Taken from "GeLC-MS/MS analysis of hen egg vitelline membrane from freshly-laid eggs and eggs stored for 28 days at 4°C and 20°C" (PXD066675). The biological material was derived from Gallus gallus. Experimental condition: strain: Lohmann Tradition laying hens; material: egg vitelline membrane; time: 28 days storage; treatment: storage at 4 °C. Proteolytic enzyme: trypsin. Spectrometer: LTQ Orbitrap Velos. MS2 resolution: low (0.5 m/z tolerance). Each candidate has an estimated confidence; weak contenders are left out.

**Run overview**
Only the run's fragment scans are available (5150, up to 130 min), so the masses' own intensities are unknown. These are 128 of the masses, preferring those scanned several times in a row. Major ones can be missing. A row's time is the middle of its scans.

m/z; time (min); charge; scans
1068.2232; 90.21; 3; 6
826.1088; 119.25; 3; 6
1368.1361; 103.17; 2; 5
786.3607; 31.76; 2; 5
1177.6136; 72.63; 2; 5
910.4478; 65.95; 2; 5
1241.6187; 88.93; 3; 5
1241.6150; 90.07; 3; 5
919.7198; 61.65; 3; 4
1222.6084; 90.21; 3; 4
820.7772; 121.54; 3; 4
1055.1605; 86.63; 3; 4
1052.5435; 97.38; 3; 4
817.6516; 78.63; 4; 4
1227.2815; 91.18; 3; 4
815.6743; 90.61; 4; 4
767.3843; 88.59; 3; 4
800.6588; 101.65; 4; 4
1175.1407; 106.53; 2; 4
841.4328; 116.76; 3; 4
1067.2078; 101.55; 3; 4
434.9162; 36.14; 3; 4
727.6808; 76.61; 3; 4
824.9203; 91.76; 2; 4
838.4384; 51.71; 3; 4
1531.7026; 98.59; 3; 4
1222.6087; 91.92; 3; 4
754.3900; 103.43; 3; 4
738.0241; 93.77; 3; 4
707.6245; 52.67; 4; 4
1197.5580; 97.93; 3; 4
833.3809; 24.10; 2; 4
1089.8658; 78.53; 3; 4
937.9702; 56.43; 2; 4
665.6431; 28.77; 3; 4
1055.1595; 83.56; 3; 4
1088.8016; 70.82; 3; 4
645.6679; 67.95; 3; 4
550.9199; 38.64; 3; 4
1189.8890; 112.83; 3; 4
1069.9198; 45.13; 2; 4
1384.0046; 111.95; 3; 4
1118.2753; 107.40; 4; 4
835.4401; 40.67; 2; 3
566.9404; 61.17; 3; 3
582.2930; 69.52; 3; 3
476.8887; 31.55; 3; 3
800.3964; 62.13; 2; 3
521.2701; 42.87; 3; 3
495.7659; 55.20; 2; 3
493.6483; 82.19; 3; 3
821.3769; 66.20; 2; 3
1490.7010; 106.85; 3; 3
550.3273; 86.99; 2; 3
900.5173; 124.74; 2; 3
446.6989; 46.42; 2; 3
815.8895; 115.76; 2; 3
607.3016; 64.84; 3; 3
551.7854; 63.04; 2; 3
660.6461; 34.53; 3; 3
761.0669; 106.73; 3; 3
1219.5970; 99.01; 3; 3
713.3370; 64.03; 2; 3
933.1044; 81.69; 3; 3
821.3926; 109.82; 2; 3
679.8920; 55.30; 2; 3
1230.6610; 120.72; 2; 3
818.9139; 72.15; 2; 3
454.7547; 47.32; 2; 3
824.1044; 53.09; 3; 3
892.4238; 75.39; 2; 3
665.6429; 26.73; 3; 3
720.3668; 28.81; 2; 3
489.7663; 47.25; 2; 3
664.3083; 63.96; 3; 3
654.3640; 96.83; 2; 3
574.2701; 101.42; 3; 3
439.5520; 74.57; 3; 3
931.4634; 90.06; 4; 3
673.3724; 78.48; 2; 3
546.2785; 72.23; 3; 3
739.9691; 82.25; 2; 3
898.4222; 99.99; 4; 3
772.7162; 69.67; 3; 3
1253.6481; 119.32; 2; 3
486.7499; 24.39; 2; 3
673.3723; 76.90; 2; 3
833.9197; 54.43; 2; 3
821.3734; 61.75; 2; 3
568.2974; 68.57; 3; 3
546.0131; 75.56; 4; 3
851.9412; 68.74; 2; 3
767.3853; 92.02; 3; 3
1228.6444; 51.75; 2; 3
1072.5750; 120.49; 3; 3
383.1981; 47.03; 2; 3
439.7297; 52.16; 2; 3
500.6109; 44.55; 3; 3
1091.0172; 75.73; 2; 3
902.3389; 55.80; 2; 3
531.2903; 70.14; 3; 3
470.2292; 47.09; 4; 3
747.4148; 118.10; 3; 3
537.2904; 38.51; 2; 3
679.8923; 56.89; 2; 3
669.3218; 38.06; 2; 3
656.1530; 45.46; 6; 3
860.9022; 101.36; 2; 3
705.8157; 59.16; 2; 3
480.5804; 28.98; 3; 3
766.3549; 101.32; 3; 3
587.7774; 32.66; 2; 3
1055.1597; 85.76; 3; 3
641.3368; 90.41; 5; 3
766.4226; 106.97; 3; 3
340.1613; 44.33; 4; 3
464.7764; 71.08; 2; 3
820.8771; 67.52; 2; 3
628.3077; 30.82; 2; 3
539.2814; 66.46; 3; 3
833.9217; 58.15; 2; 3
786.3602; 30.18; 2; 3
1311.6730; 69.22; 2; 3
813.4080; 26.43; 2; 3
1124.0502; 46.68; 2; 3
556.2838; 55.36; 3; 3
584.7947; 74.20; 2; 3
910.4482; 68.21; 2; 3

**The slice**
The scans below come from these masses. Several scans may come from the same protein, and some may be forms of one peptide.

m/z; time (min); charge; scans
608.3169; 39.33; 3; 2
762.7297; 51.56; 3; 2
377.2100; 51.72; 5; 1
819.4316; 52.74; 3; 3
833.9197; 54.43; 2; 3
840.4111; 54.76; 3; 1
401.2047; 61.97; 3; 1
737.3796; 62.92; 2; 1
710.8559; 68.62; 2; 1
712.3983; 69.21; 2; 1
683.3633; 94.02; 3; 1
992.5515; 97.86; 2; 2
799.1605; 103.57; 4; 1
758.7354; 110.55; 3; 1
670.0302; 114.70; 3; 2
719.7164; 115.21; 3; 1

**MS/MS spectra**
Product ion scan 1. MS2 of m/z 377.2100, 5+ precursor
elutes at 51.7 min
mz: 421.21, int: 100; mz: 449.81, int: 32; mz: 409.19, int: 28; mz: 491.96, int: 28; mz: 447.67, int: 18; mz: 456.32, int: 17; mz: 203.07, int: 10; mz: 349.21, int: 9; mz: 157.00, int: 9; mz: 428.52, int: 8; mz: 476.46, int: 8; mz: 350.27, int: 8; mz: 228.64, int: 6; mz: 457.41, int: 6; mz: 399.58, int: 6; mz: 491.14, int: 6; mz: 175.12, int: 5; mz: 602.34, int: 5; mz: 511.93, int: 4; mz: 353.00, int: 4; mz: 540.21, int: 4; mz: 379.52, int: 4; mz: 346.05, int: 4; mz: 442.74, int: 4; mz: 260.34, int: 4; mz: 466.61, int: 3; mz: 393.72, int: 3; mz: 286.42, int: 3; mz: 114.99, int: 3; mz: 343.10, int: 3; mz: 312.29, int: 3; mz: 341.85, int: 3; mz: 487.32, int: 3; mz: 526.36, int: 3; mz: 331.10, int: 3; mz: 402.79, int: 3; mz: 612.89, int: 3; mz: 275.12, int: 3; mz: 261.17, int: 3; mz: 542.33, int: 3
Ranked matches:
1. SDFHLFGPPGKKDPVLK (0.99)
Identified fragments: 260.34 -> y2; 456.32 -> y4; 203.07 -> b2; 487.32 -> b4; 175.12 -> a2; 457.41 -> y4 13C

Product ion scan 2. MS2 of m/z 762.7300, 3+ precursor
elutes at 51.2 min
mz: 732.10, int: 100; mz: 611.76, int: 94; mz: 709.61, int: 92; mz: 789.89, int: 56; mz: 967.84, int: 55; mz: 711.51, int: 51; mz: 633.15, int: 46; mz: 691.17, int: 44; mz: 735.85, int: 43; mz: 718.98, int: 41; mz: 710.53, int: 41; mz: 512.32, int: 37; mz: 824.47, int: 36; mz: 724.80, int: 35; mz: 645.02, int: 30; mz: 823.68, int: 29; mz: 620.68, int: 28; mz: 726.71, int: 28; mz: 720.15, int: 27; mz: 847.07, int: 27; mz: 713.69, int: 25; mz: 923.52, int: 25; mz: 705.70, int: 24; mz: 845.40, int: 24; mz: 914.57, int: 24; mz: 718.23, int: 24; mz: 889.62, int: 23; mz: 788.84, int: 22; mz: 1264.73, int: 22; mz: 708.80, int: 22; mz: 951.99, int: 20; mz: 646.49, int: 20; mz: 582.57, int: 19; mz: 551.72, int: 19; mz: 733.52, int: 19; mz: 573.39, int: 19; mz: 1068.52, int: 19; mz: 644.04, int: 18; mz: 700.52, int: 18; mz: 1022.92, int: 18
Ranked matches:
1. AGSHPVAVQC(cam)QEAQLVVTVHR (0.99)
Identified fragments: 512.32 -> y4; 823.68 -> y7; 1022.92 -> y9; 967.84 -> y17++; 691.17 -> y18+++; 1264.73 -> b12; 633.15 -> b12++; 788.84 -> b15++

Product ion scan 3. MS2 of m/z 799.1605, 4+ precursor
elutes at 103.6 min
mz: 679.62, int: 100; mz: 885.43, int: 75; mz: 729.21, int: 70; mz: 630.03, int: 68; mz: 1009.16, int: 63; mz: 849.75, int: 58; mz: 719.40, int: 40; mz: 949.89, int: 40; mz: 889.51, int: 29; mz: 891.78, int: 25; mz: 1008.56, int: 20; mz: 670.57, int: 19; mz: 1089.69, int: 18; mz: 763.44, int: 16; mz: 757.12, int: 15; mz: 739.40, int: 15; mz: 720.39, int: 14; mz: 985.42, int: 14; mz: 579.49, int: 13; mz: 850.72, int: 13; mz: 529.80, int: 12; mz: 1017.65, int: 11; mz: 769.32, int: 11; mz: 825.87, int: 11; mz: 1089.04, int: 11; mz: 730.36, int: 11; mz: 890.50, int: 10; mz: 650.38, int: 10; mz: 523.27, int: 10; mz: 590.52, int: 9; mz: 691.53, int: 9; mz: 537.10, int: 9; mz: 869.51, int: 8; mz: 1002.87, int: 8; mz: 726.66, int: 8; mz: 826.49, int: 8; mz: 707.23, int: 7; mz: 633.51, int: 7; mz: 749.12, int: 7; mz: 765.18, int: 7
Ranked matches:
1. AVAGSHPVAVQC(triox)QEAQLVVTVHRDLFGTGR (0.85)
Identified fragments: 537.10 -> y5; 650.38 -> y6; 765.18 -> y7; 529.80 -> y9++; 579.49 -> y10++; 630.03 -> y11++; 679.62 -> y12++; 729.21 -> y13++; 849.75 -> y15++; 885.43 -> y16++; 590.52 -> y16+++; 949.89 -> y17++; 1089.04 -> y19++; 726.66 -> y19+++; 769.32 -> y20+++; 825.87 -> y22+++; 523.27 -> b6; 719.40 -> b8; 889.51 -> b10; 1017.65 -> b11; 749.12 -> b15++; 869.51 -> b17++; 720.39 -> b8 13C; 890.50 -> b10 13C

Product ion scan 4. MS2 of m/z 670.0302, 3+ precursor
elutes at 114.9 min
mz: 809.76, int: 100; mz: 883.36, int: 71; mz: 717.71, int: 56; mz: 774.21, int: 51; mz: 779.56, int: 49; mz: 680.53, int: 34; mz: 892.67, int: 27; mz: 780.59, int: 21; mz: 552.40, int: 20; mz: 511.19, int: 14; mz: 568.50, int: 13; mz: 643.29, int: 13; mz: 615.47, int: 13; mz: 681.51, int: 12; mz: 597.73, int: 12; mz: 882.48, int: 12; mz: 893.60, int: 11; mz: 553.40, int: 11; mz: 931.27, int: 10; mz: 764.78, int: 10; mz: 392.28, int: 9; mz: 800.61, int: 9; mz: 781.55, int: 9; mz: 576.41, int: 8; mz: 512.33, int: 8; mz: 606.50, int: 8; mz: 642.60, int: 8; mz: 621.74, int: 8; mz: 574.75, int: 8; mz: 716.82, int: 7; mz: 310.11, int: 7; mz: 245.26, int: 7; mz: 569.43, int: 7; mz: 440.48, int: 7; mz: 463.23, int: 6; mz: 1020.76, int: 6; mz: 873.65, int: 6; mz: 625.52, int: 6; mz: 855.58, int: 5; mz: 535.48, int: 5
Ranked matches:
1. M(ox)PFALTPVDKLVQFMVR (0.99)
Identified fragments: 552.40 -> y4; 680.53 -> y5; 779.56 -> y6; 892.67 -> y7; 1020.76 -> y8; 511.19 -> y8++; 568.50 -> y9++; 882.48 -> y15++; 931.27 -> y16++; 245.26 -> b2; 392.28 -> b3; 463.23 -> b4; 576.41 -> b5; 615.47 -> b11++; 535.48 -> y4-NH3; 764.78 -> y13-H2O++; 855.58 -> b8-H2O; 606.50 -> b11-H2O++; 681.51 -> y5 13C; 780.59 -> y6 13C; 893.60 -> y7 13C

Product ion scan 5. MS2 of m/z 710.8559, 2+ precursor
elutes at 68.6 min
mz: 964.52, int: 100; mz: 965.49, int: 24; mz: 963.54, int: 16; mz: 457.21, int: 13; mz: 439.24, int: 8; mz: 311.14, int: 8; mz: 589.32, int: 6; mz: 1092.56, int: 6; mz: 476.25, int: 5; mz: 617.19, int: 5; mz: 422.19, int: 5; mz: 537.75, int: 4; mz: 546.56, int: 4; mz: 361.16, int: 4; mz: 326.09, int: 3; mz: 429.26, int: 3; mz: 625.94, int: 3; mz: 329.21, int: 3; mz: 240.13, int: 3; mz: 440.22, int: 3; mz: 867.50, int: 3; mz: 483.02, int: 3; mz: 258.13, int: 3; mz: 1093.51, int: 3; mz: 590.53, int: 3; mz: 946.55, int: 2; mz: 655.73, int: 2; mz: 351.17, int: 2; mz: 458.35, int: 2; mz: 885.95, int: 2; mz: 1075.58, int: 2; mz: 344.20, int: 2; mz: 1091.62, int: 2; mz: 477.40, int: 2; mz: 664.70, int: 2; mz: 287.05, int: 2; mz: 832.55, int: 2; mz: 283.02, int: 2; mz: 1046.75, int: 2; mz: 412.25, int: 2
Ranked matches:
1. GLSAQPYN(deam)LDSVR (0.98)
Identified fragments: 361.16 -> y3; 476.25 -> y4; 589.32 -> y5; 867.50 -> y7; 964.52 -> y8; 1092.56 -> y9; 625.94 -> y11++; 258.13 -> b3; 329.21 -> b4; 457.21 -> b5; 344.20 -> y3-NH3; 946.55 -> y8-H2O; 1075.58 -> y9-NH3; 240.13 -> b3-H2O; 311.14 -> b4-H2O; 439.24 -> b5-H2O; 429.26 -> a5; 458.35 -> b5 13C; 477.40 -> y4 13C; 965.49 -> y8 13C; 1093.51 -> y9 13C

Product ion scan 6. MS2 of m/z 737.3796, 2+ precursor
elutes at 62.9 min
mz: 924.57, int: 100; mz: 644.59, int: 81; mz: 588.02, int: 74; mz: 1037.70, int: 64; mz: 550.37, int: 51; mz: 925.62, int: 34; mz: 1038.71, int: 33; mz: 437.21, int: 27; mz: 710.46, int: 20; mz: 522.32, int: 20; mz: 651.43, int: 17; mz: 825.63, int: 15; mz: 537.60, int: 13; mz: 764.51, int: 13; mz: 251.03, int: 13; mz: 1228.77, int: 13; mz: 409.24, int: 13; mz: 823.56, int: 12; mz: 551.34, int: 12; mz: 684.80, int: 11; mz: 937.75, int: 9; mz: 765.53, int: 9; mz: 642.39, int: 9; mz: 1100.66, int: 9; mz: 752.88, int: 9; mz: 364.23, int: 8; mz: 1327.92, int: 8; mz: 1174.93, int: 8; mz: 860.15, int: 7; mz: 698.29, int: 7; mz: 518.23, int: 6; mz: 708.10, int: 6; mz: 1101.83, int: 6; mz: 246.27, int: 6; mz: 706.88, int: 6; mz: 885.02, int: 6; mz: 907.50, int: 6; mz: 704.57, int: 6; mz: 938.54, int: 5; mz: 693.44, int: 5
Ranked matches:
1. GELHIC(cam)LNYQVK (0.99)
Identified fragments: 246.27 -> y2; 537.60 -> y4; 651.43 -> y5; 764.51 -> y6; 924.57 -> y7; 1037.70 -> y8; 1174.93 -> y9; 588.02 -> y9++; 644.59 -> y10++; 437.21 -> b4; 550.37 -> b5; 710.46 -> b6; 823.56 -> b7; 937.75 -> b8; 1100.66 -> b9; 1228.77 -> b10; 1327.92 -> b11; 907.50 -> y7-NH3; 693.44 -> b6-NH3; 409.24 -> a4; 522.32 -> a5; 551.34 -> b5 13C; 925.62 -> y7 13C; 1038.71 -> y8 13C; 1101.83 -> b9 13C

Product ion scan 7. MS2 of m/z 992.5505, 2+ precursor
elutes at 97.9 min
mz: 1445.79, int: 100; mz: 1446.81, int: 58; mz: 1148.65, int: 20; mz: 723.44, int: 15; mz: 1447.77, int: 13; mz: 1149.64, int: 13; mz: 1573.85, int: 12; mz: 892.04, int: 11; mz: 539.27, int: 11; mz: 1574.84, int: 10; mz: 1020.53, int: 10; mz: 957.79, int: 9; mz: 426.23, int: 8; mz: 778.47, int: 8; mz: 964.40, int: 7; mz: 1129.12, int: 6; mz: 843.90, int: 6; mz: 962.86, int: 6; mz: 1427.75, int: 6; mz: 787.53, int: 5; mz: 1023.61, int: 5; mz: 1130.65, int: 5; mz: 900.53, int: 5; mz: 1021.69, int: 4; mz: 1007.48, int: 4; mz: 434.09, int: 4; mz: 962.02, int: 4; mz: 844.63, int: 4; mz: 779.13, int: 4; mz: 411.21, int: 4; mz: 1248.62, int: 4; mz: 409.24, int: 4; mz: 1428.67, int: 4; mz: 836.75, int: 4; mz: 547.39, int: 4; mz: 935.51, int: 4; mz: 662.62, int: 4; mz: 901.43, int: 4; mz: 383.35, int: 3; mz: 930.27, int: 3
Ranked matches:
1. LAIIQPTVQETNEISSLK (0.90)
Identified fragments: 547.39 -> y5; 1020.53 -> y9; 1148.65 -> y10; 1445.79 -> y13; 723.44 -> y13++; 1573.85 -> y14; 787.53 -> y14++; 843.90 -> y15++; 900.53 -> y16++; 411.21 -> b4; 539.27 -> b5; 1130.65 -> y10-H2O; 1427.75 -> y13-H2O; 778.47 -> y14-H2O++; 383.35 -> a4; 1021.69 -> y9 13C; 1149.64 -> y10 13C; 1446.81 -> y13 13C; 1574.84 -> y14 13C

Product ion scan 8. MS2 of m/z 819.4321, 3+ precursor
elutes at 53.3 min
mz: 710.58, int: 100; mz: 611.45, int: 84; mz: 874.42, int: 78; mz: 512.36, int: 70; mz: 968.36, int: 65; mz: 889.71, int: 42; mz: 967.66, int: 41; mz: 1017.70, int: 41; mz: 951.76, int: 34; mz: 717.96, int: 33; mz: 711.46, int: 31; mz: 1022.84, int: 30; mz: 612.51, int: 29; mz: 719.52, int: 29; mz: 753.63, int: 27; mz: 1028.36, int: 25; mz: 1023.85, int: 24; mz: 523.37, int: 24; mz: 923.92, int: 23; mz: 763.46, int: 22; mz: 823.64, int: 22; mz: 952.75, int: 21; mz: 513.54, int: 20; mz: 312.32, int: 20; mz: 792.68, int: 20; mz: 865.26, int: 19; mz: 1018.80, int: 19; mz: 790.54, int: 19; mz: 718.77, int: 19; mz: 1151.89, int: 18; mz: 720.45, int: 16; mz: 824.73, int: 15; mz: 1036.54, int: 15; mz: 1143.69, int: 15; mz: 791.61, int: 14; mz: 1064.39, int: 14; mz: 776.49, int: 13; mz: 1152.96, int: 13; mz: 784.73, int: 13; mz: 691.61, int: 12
Relative to scan 2, this peptide measures about 170.11 Da heavier. Recurring here: scan 2's y4, y7, y9 and y17++. Moved by the same mass, divided by the ion's charge: scan 2's b12++ to 717.96 (b14++ here).
Ranked matches:
1. AVAGSHPVAVQC(cam)QEAQLVVTVHR (0.99)
Identified fragments: 312.32 -> y2; 512.36 -> y4; 611.45 -> y5; 710.58 -> y6; 823.64 -> y7; 951.76 -> y8; 1022.84 -> y9; 1151.89 -> y10; 784.73 -> y13++; 967.66 -> y17++; 1036.54 -> y18++; 1143.69 -> y21++; 523.37 -> b6; 719.52 -> b8; 790.54 -> b9; 889.71 -> b10; 1017.70 -> b11; 717.96 -> b14++; 753.63 -> b15++; 874.42 -> b17++; 923.92 -> b18++; 865.26 -> b17-H2O++; 1064.39 -> b21-H2O++; 513.54 -> y4 13C; 612.51 -> y5 13C; 711.46 -> y6 13C; 720.45 -> b8 13C; 824.73 -> y7 13C; 952.75 -> y8 13C; 1018.80 -> b11 13C; 1152.96 -> y10 13C

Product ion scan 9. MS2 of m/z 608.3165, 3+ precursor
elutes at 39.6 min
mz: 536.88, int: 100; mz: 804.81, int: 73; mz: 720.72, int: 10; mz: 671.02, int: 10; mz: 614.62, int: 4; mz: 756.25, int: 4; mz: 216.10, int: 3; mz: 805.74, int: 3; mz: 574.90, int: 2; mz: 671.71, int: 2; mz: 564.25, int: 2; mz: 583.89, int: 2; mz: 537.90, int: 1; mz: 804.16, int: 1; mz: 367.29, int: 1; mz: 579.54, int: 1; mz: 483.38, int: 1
Ranked matches:
1. TNPAVIPIEC(cam)HYPRR (0.90)
Identified fragments: 614.62 -> y9++; 671.02 -> y10++; 720.72 -> y11++; 756.25 -> y12++; 804.81 -> y13++; 536.88 -> y13+++; 574.90 -> y14+++; 216.10 -> b2

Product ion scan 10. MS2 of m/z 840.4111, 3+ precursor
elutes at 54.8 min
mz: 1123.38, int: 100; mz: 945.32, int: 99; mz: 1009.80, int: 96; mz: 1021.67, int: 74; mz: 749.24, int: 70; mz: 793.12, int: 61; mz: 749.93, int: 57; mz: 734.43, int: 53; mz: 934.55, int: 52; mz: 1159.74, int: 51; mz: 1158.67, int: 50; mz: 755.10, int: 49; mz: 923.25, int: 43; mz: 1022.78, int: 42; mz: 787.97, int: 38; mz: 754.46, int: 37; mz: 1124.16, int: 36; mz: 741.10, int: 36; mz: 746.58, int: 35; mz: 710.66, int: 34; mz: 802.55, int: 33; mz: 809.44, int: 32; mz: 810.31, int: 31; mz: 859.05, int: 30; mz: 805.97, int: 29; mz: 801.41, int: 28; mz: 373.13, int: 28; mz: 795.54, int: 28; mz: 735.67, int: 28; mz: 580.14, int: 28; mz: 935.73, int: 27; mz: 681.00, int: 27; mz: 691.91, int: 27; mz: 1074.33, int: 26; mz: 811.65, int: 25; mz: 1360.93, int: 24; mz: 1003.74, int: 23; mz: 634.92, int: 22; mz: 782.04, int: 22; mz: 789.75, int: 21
Ranked matches:
1. C(cam)LVEKGDVAFIQHSTVEENTGGK via the M+1 peak (0.75)
2. C(cam)LVEKGDVAFIQHSTVEEN(deam)TGGK (0.10)
3. C(cam)LVEKGDVAFIQ(deam)HSTVEENTGGK (0.05)
Identified fragments, taking the likeliest candidate: 734.43 -> y7; 934.55 -> y9; 1021.67 -> y10; 1158.67 -> y11; 580.14 -> y11++; 809.44 -> y15++; 859.05 -> y16++; 945.32 -> y18++; 1123.38 -> y21++; 802.55 -> b7; 1360.93 -> b12; 681.00 -> b12++; 793.12 -> b14++; 634.92 -> y12-H2O++; 749.24 -> y21+++ or b13++; 935.73 -> y9 13C; 1022.78 -> y10 13C

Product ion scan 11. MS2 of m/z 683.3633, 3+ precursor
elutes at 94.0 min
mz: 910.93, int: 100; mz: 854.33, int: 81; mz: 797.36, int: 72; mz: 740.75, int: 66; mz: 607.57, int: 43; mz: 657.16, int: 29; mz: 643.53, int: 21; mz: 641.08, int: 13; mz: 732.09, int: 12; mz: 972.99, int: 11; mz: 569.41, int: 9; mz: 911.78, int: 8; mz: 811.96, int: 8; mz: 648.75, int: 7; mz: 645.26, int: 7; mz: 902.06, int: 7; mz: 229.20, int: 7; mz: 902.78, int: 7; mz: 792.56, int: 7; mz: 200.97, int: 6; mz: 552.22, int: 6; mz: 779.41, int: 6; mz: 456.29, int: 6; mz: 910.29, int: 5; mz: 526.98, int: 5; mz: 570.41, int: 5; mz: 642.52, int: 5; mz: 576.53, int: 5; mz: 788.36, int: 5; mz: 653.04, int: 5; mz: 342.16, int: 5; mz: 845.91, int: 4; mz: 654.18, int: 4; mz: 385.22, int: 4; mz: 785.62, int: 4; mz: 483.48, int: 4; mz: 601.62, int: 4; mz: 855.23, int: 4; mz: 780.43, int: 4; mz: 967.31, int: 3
Ranked matches:
1. DILNIQAEVSTENHVPLR (0.99)
Identified fragments: 385.22 -> y3; 483.48 -> y8++; 526.98 -> y9++; 576.53 -> y10++; 641.08 -> y11++; 740.75 -> y13++; 797.36 -> y14++; 854.33 -> y15++; 910.93 -> y16++; 607.57 -> y16+++; 967.31 -> y17++; 229.20 -> b2; 342.16 -> b3; 456.29 -> b4; 569.41 -> b5; 657.16 -> b12++

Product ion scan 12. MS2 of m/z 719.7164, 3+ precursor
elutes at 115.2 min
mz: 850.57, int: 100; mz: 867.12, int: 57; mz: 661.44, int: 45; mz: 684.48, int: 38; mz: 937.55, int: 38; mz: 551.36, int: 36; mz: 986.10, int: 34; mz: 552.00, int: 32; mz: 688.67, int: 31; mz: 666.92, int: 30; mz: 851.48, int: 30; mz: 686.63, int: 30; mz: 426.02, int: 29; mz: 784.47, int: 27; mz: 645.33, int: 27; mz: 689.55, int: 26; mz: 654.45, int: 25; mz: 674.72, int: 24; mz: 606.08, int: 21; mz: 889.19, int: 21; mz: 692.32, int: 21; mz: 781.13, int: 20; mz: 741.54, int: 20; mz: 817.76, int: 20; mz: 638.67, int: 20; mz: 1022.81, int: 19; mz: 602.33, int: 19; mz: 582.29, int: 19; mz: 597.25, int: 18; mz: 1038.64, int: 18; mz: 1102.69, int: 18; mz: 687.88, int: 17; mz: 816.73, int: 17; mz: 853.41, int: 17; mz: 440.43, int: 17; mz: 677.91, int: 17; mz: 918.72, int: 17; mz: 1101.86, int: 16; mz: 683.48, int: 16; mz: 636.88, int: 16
Ranked matches:
1. SVVTAGSIASFVTSPVGFQFR (0.90)
Identified fragments: 597.25 -> y4; 654.45 -> y5; 850.57 -> y7; 426.02 -> y7++; 937.55 -> y8; 1038.64 -> y9; 686.63 -> y12++; 986.10 -> y19++; 602.33 -> b7; 781.13 -> b17++; 918.72 -> b19++; 440.43 -> b5-H2O; 551.36 -> b12-H2O++; 851.48 -> y7 13C

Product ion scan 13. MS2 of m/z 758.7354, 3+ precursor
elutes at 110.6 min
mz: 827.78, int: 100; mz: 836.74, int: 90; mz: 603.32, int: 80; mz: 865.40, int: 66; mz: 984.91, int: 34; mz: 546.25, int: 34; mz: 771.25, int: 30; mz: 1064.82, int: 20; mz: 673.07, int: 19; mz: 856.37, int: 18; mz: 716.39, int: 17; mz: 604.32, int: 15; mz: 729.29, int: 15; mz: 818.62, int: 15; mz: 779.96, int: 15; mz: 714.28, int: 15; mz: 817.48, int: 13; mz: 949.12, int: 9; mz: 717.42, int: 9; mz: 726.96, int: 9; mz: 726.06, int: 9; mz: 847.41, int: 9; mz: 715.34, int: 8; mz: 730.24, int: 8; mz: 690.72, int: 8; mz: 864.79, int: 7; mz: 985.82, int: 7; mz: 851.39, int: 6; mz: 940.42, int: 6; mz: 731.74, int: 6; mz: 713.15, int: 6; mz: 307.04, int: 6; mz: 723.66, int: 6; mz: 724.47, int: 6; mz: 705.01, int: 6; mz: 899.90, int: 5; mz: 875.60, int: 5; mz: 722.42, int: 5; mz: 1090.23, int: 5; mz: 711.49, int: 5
Ranked matches:
1. DLFGTGRLINAADLTLGPAAC(cam)K (0.90)
Identified fragments: 307.04 -> y2; 546.25 -> y5; 603.32 -> y6; 716.39 -> y7; 817.48 -> y8; 673.07 -> b13++; 779.96 -> b15++; 836.74 -> b16++; 865.40 -> b17++; 949.12 -> b19++; 984.91 -> b20++; 1064.82 -> b21++; 827.78 -> b16-H2O++; 729.29 -> b7-H2O or b14++; 856.37 -> b17-H2O++ or b17-NH3++; 604.32 -> y6 13C; 717.42 -> y7 13C

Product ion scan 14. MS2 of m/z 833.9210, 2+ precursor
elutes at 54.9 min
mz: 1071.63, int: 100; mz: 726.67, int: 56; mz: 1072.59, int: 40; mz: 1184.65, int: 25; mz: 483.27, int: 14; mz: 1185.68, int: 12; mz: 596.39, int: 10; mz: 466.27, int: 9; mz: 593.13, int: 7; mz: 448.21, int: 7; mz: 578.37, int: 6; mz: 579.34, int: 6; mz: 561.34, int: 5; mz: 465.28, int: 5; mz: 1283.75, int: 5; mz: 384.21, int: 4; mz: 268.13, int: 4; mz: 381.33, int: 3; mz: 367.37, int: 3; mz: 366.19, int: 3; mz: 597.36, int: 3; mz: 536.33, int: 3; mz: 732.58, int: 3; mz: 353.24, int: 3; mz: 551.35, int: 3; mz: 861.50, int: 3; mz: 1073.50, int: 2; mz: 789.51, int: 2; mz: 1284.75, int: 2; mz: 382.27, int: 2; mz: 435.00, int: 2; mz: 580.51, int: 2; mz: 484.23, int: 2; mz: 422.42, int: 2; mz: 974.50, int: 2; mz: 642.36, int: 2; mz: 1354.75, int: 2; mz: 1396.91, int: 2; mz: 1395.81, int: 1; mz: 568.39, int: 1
Relative to scan 9, the neutral mass is about 156.10 Da lighter. Moved by the same mass, divided by the ion's charge: scan 9's y9++ to 536.33 (y8++ here), y10++ to 593.13 (y9++ here), y13++ to 726.67 (y12++ here).
Ranked matches:
1. TNPAVIPIEC(cam)HYPR (0.99)
Identified fragments: 732.58 -> y5; 861.50 -> y6; 974.50 -> y7; 1071.63 -> y8; 536.33 -> y8++; 1184.65 -> y9; 593.13 -> y9++; 1283.75 -> y10; 1354.75 -> y11; 726.67 -> y12++; 384.21 -> b4; 483.27 -> b5; 596.39 -> b6; 1395.81 -> b12; 366.19 -> b4-H2O; 367.37 -> b4-NH3; 465.28 -> b5-H2O; 466.27 -> b5-NH3; 578.37 -> b6-H2O; 789.51 -> b8-NH3; 568.39 -> a6; 484.23 -> b5 13C; 597.36 -> b6 13C; 1072.59 -> y8 13C; 1185.68 -> y9 13C; 1284.75 -> y10 13C; 1396.91 -> b12 13C

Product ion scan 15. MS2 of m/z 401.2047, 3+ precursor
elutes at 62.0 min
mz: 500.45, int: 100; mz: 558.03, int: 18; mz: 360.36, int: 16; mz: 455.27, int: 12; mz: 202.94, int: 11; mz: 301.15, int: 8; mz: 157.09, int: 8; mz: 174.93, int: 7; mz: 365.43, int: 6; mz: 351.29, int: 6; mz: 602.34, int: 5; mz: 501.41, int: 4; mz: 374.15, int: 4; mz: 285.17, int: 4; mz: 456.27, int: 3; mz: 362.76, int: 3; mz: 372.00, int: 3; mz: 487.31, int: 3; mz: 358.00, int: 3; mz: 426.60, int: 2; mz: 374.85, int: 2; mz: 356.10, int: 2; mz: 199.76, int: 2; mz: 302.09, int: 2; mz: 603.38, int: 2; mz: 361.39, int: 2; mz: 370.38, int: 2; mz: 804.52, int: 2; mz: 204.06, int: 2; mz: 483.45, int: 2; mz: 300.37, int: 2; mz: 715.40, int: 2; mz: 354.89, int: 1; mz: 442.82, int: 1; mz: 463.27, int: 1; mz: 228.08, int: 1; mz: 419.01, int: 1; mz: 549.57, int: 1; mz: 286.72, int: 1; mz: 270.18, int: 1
Ranked matches:
1. SDFHLFGPPGK (0.99)
Identified fragments: 301.15 -> y3; 199.76 -> y4++; 455.27 -> y5; 602.34 -> y6; 715.40 -> y7; 426.60 -> y8++; 500.45 -> y9++; 558.03 -> y10++; 202.94 -> b2; 487.31 -> b4; 374.15 -> b6++; 456.27 -> y5 13C; 603.38 -> y6 13C

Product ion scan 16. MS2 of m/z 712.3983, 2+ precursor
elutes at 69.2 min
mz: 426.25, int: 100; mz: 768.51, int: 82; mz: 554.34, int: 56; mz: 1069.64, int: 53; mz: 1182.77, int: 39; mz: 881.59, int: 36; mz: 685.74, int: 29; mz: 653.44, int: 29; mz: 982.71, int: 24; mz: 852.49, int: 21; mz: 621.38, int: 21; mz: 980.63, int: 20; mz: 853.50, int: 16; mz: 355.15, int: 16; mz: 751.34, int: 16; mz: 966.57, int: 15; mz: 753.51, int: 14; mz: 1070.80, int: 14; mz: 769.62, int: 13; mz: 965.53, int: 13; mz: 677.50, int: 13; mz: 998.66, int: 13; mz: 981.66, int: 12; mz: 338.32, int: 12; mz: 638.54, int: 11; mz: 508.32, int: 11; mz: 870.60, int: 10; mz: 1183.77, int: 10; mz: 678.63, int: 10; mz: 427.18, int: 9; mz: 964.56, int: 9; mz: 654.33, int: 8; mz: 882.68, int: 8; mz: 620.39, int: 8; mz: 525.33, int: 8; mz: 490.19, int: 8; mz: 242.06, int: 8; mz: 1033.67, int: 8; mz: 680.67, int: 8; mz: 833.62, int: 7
Ranked matches:
1. QLISTIDVQPGPR (0.99)
Identified fragments: 426.25 -> y4; 554.34 -> y5; 653.44 -> y6; 768.51 -> y7; 881.59 -> y8; 982.71 -> y9; 1069.64 -> y10; 1182.77 -> y11; 242.06 -> b2; 870.60 -> b8; 998.66 -> b9; 964.56 -> y9-H2O; 965.53 -> y9-NH3; 338.32 -> b3-NH3; 525.33 -> b5-H2O; 638.54 -> b6-H2O; 753.51 -> b7-H2O; 852.49 -> b8-H2O; 980.63 -> b9-H2O; 427.18 -> y4 13C; 654.33 -> y6 13C; 769.62 -> y7 13C; 882.68 -> y8 13C; 981.66 -> b9-H2O 13C; 1070.80 -> y10 13C; 1183.77 -> y11 13C

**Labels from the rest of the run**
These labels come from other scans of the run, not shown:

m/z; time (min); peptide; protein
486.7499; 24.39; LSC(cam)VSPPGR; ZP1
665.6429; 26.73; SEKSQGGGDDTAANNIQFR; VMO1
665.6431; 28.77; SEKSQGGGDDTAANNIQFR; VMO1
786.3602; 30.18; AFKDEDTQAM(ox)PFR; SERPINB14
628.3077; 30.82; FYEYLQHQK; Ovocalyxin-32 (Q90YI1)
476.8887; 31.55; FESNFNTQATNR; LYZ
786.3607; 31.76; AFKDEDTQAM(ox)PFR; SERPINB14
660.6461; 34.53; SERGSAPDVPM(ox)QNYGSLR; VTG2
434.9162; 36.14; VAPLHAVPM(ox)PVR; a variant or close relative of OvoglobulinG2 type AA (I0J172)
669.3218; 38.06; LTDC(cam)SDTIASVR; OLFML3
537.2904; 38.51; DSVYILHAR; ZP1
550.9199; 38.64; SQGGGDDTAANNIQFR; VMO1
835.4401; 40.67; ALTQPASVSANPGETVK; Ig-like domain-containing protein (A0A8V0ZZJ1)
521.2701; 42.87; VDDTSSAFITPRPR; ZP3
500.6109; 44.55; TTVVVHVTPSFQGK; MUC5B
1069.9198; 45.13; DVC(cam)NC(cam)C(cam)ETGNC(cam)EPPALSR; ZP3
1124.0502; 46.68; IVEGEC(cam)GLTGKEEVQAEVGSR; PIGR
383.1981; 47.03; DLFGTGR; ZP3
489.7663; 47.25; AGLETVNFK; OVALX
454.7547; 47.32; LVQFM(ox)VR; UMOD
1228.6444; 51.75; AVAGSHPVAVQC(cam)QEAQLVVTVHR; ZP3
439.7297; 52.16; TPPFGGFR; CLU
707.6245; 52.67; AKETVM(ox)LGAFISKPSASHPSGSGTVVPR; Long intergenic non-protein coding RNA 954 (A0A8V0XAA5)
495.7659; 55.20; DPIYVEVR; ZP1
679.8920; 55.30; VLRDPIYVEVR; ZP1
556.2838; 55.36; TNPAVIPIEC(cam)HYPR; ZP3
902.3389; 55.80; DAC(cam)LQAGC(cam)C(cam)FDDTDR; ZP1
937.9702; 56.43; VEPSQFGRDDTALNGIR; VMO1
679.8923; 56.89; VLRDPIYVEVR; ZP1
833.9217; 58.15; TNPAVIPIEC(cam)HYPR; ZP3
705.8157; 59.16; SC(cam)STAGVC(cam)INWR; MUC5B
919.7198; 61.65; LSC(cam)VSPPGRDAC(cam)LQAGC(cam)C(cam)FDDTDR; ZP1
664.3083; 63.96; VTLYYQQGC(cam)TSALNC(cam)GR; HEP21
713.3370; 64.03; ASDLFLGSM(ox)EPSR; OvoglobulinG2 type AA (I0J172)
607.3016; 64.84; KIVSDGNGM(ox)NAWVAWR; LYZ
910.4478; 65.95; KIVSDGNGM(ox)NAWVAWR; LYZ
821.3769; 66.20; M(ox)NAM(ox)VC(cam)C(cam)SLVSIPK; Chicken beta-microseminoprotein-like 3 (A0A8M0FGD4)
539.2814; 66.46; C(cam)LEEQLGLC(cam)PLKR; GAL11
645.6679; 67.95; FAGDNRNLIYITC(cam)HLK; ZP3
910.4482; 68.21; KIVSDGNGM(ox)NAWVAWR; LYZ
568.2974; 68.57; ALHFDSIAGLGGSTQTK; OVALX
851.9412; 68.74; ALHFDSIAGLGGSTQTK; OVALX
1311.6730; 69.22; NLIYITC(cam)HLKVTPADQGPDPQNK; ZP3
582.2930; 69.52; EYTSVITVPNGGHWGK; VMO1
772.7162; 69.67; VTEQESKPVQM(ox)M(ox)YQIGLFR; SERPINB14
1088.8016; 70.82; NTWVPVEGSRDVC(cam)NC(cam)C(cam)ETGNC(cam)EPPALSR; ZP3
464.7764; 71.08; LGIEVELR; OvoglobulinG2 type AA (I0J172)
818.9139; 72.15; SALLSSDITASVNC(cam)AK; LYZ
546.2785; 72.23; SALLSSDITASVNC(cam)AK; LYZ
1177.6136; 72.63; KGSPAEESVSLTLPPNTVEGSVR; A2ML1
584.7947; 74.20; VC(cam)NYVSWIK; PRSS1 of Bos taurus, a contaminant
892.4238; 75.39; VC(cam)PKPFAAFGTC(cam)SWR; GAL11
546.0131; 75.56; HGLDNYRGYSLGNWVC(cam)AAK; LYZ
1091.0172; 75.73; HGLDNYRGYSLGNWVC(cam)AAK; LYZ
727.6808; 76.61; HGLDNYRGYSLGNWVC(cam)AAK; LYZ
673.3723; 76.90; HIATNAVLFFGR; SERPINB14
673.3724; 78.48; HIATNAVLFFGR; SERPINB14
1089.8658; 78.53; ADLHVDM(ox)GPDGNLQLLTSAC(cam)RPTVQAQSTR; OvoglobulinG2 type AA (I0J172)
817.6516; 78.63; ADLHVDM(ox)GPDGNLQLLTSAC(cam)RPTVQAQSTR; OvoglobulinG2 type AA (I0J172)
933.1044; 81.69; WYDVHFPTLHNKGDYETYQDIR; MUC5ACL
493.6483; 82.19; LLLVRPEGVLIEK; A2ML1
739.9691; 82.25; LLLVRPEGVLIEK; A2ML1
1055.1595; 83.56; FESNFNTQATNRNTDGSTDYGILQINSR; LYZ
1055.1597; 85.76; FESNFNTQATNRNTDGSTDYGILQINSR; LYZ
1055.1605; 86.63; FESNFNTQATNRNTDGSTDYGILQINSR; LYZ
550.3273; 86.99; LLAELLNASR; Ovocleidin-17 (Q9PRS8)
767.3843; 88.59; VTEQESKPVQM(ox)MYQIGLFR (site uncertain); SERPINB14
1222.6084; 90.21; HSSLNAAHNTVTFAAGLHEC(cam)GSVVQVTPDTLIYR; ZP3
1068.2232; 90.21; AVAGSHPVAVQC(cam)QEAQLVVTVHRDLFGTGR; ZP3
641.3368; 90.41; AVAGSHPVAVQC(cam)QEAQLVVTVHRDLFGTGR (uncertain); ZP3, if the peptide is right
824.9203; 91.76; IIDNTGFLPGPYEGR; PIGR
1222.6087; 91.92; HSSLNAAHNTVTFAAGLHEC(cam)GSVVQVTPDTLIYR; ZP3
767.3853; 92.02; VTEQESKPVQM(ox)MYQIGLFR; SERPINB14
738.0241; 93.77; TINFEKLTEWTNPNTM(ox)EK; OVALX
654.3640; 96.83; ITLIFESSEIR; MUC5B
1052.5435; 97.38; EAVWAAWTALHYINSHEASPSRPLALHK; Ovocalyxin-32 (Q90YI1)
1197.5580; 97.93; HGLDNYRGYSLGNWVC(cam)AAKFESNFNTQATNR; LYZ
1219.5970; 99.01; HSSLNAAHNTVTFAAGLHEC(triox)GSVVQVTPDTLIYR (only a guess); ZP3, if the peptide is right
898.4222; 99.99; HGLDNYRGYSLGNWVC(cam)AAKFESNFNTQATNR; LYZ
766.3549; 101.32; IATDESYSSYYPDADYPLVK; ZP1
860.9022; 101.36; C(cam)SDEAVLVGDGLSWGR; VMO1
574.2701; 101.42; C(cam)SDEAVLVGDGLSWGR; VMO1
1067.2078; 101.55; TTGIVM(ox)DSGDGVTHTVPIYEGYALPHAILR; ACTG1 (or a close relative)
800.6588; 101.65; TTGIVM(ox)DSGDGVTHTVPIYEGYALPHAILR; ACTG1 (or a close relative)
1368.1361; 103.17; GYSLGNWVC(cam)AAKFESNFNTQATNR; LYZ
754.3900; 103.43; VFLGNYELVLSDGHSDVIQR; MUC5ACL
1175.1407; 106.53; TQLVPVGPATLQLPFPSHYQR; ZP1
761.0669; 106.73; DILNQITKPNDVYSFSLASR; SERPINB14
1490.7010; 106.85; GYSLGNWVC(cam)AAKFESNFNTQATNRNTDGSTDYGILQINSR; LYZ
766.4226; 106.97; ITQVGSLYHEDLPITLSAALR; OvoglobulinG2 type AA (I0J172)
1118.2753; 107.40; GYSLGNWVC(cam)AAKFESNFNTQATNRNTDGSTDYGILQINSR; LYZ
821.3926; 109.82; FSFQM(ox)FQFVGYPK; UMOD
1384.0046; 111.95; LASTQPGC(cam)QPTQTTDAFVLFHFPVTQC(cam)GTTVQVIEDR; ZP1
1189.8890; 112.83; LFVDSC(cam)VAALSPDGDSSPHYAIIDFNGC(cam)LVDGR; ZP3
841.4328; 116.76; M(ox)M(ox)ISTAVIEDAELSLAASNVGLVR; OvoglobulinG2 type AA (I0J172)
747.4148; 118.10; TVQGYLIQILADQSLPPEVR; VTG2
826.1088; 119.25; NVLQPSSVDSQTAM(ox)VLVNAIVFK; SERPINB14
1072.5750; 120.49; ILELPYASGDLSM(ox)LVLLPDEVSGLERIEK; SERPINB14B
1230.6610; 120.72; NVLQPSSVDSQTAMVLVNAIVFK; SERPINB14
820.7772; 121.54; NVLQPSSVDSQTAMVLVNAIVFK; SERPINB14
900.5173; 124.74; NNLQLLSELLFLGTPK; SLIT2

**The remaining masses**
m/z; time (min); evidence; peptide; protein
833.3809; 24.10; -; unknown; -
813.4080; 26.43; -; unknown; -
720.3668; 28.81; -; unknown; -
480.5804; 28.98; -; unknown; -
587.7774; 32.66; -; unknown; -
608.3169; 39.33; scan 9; TNPAVIPIEC(cam)HYPRR; ZP3
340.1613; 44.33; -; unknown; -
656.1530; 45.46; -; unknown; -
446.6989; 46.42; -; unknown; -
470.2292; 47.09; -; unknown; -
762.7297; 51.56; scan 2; AGSHPVAVQC(cam)QEAQLVVTVHR; ZP3
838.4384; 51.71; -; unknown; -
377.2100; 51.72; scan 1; SDFHLFGPPGKKDPVLK; Ovotransferrin (P02789)
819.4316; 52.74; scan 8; AVAGSHPVAVQC(cam)QEAQLVVTVHR; ZP3
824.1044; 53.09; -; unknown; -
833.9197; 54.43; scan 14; TNPAVIPIEC(cam)HYPR; ZP3
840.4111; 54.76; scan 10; C(cam)LVEKGDVAFIQHSTVEENTGGK via the M+1 peak (modification uncertain); Ovotransferrin (P02789)
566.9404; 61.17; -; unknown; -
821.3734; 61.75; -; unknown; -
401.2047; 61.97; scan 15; SDFHLFGPPGK; Ovotransferrin (P02789)
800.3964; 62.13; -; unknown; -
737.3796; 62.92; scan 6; GELHIC(cam)LNYQVK; MUC5ACL
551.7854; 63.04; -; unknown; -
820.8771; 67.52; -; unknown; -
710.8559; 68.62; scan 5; GLSAQPYN(deam)LDSVR; ZP1
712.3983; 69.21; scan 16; QLISTIDVQPGPR; ZP1
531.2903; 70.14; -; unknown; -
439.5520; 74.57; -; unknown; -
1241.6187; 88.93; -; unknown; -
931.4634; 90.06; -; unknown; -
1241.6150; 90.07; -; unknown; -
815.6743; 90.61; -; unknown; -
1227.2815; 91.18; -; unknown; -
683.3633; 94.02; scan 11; DILNIQAEVSTENHVPLR; ZP3
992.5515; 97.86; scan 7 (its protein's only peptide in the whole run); LAIIQPTVQETNEISSLK; ANGPTL3 (rests on one peptide)
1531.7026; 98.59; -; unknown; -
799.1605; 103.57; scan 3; AVAGSHPVAVQC(triox)QEAQLVVTVHRDLFGTGR; ZP3
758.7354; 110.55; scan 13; DLFGTGRLINAADLTLGPAAC(cam)K; ZP3
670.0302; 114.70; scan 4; M(ox)PFALTPVDKLVQFMVR; UMOD
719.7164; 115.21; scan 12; SVVTAGSIASFVTSPVGFQFR; HSPG2
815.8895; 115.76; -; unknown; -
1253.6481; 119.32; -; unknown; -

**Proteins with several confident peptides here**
- Scans 1, 10 and 15: 3 peptides of Ovotransferrin (P02789). These scans cover residues 299-315 and 549-571 of its 705 residues.
- Scans 2, 3, 8, 9, 11, 13 and 14: 7 peptides of Zona pellucida sperm-binding protein 3 (ZP3, P79762). These scans cover residues 47-91, 143-157 and 206-223 of its 437 residues.
- Scans 5 and 16: 2 peptides of Zona pellucida glycoprotein 1 (ZP1, A0A8V0Z7G6). These scans cover residues 705-717 and 760-772 of its 1100 residues.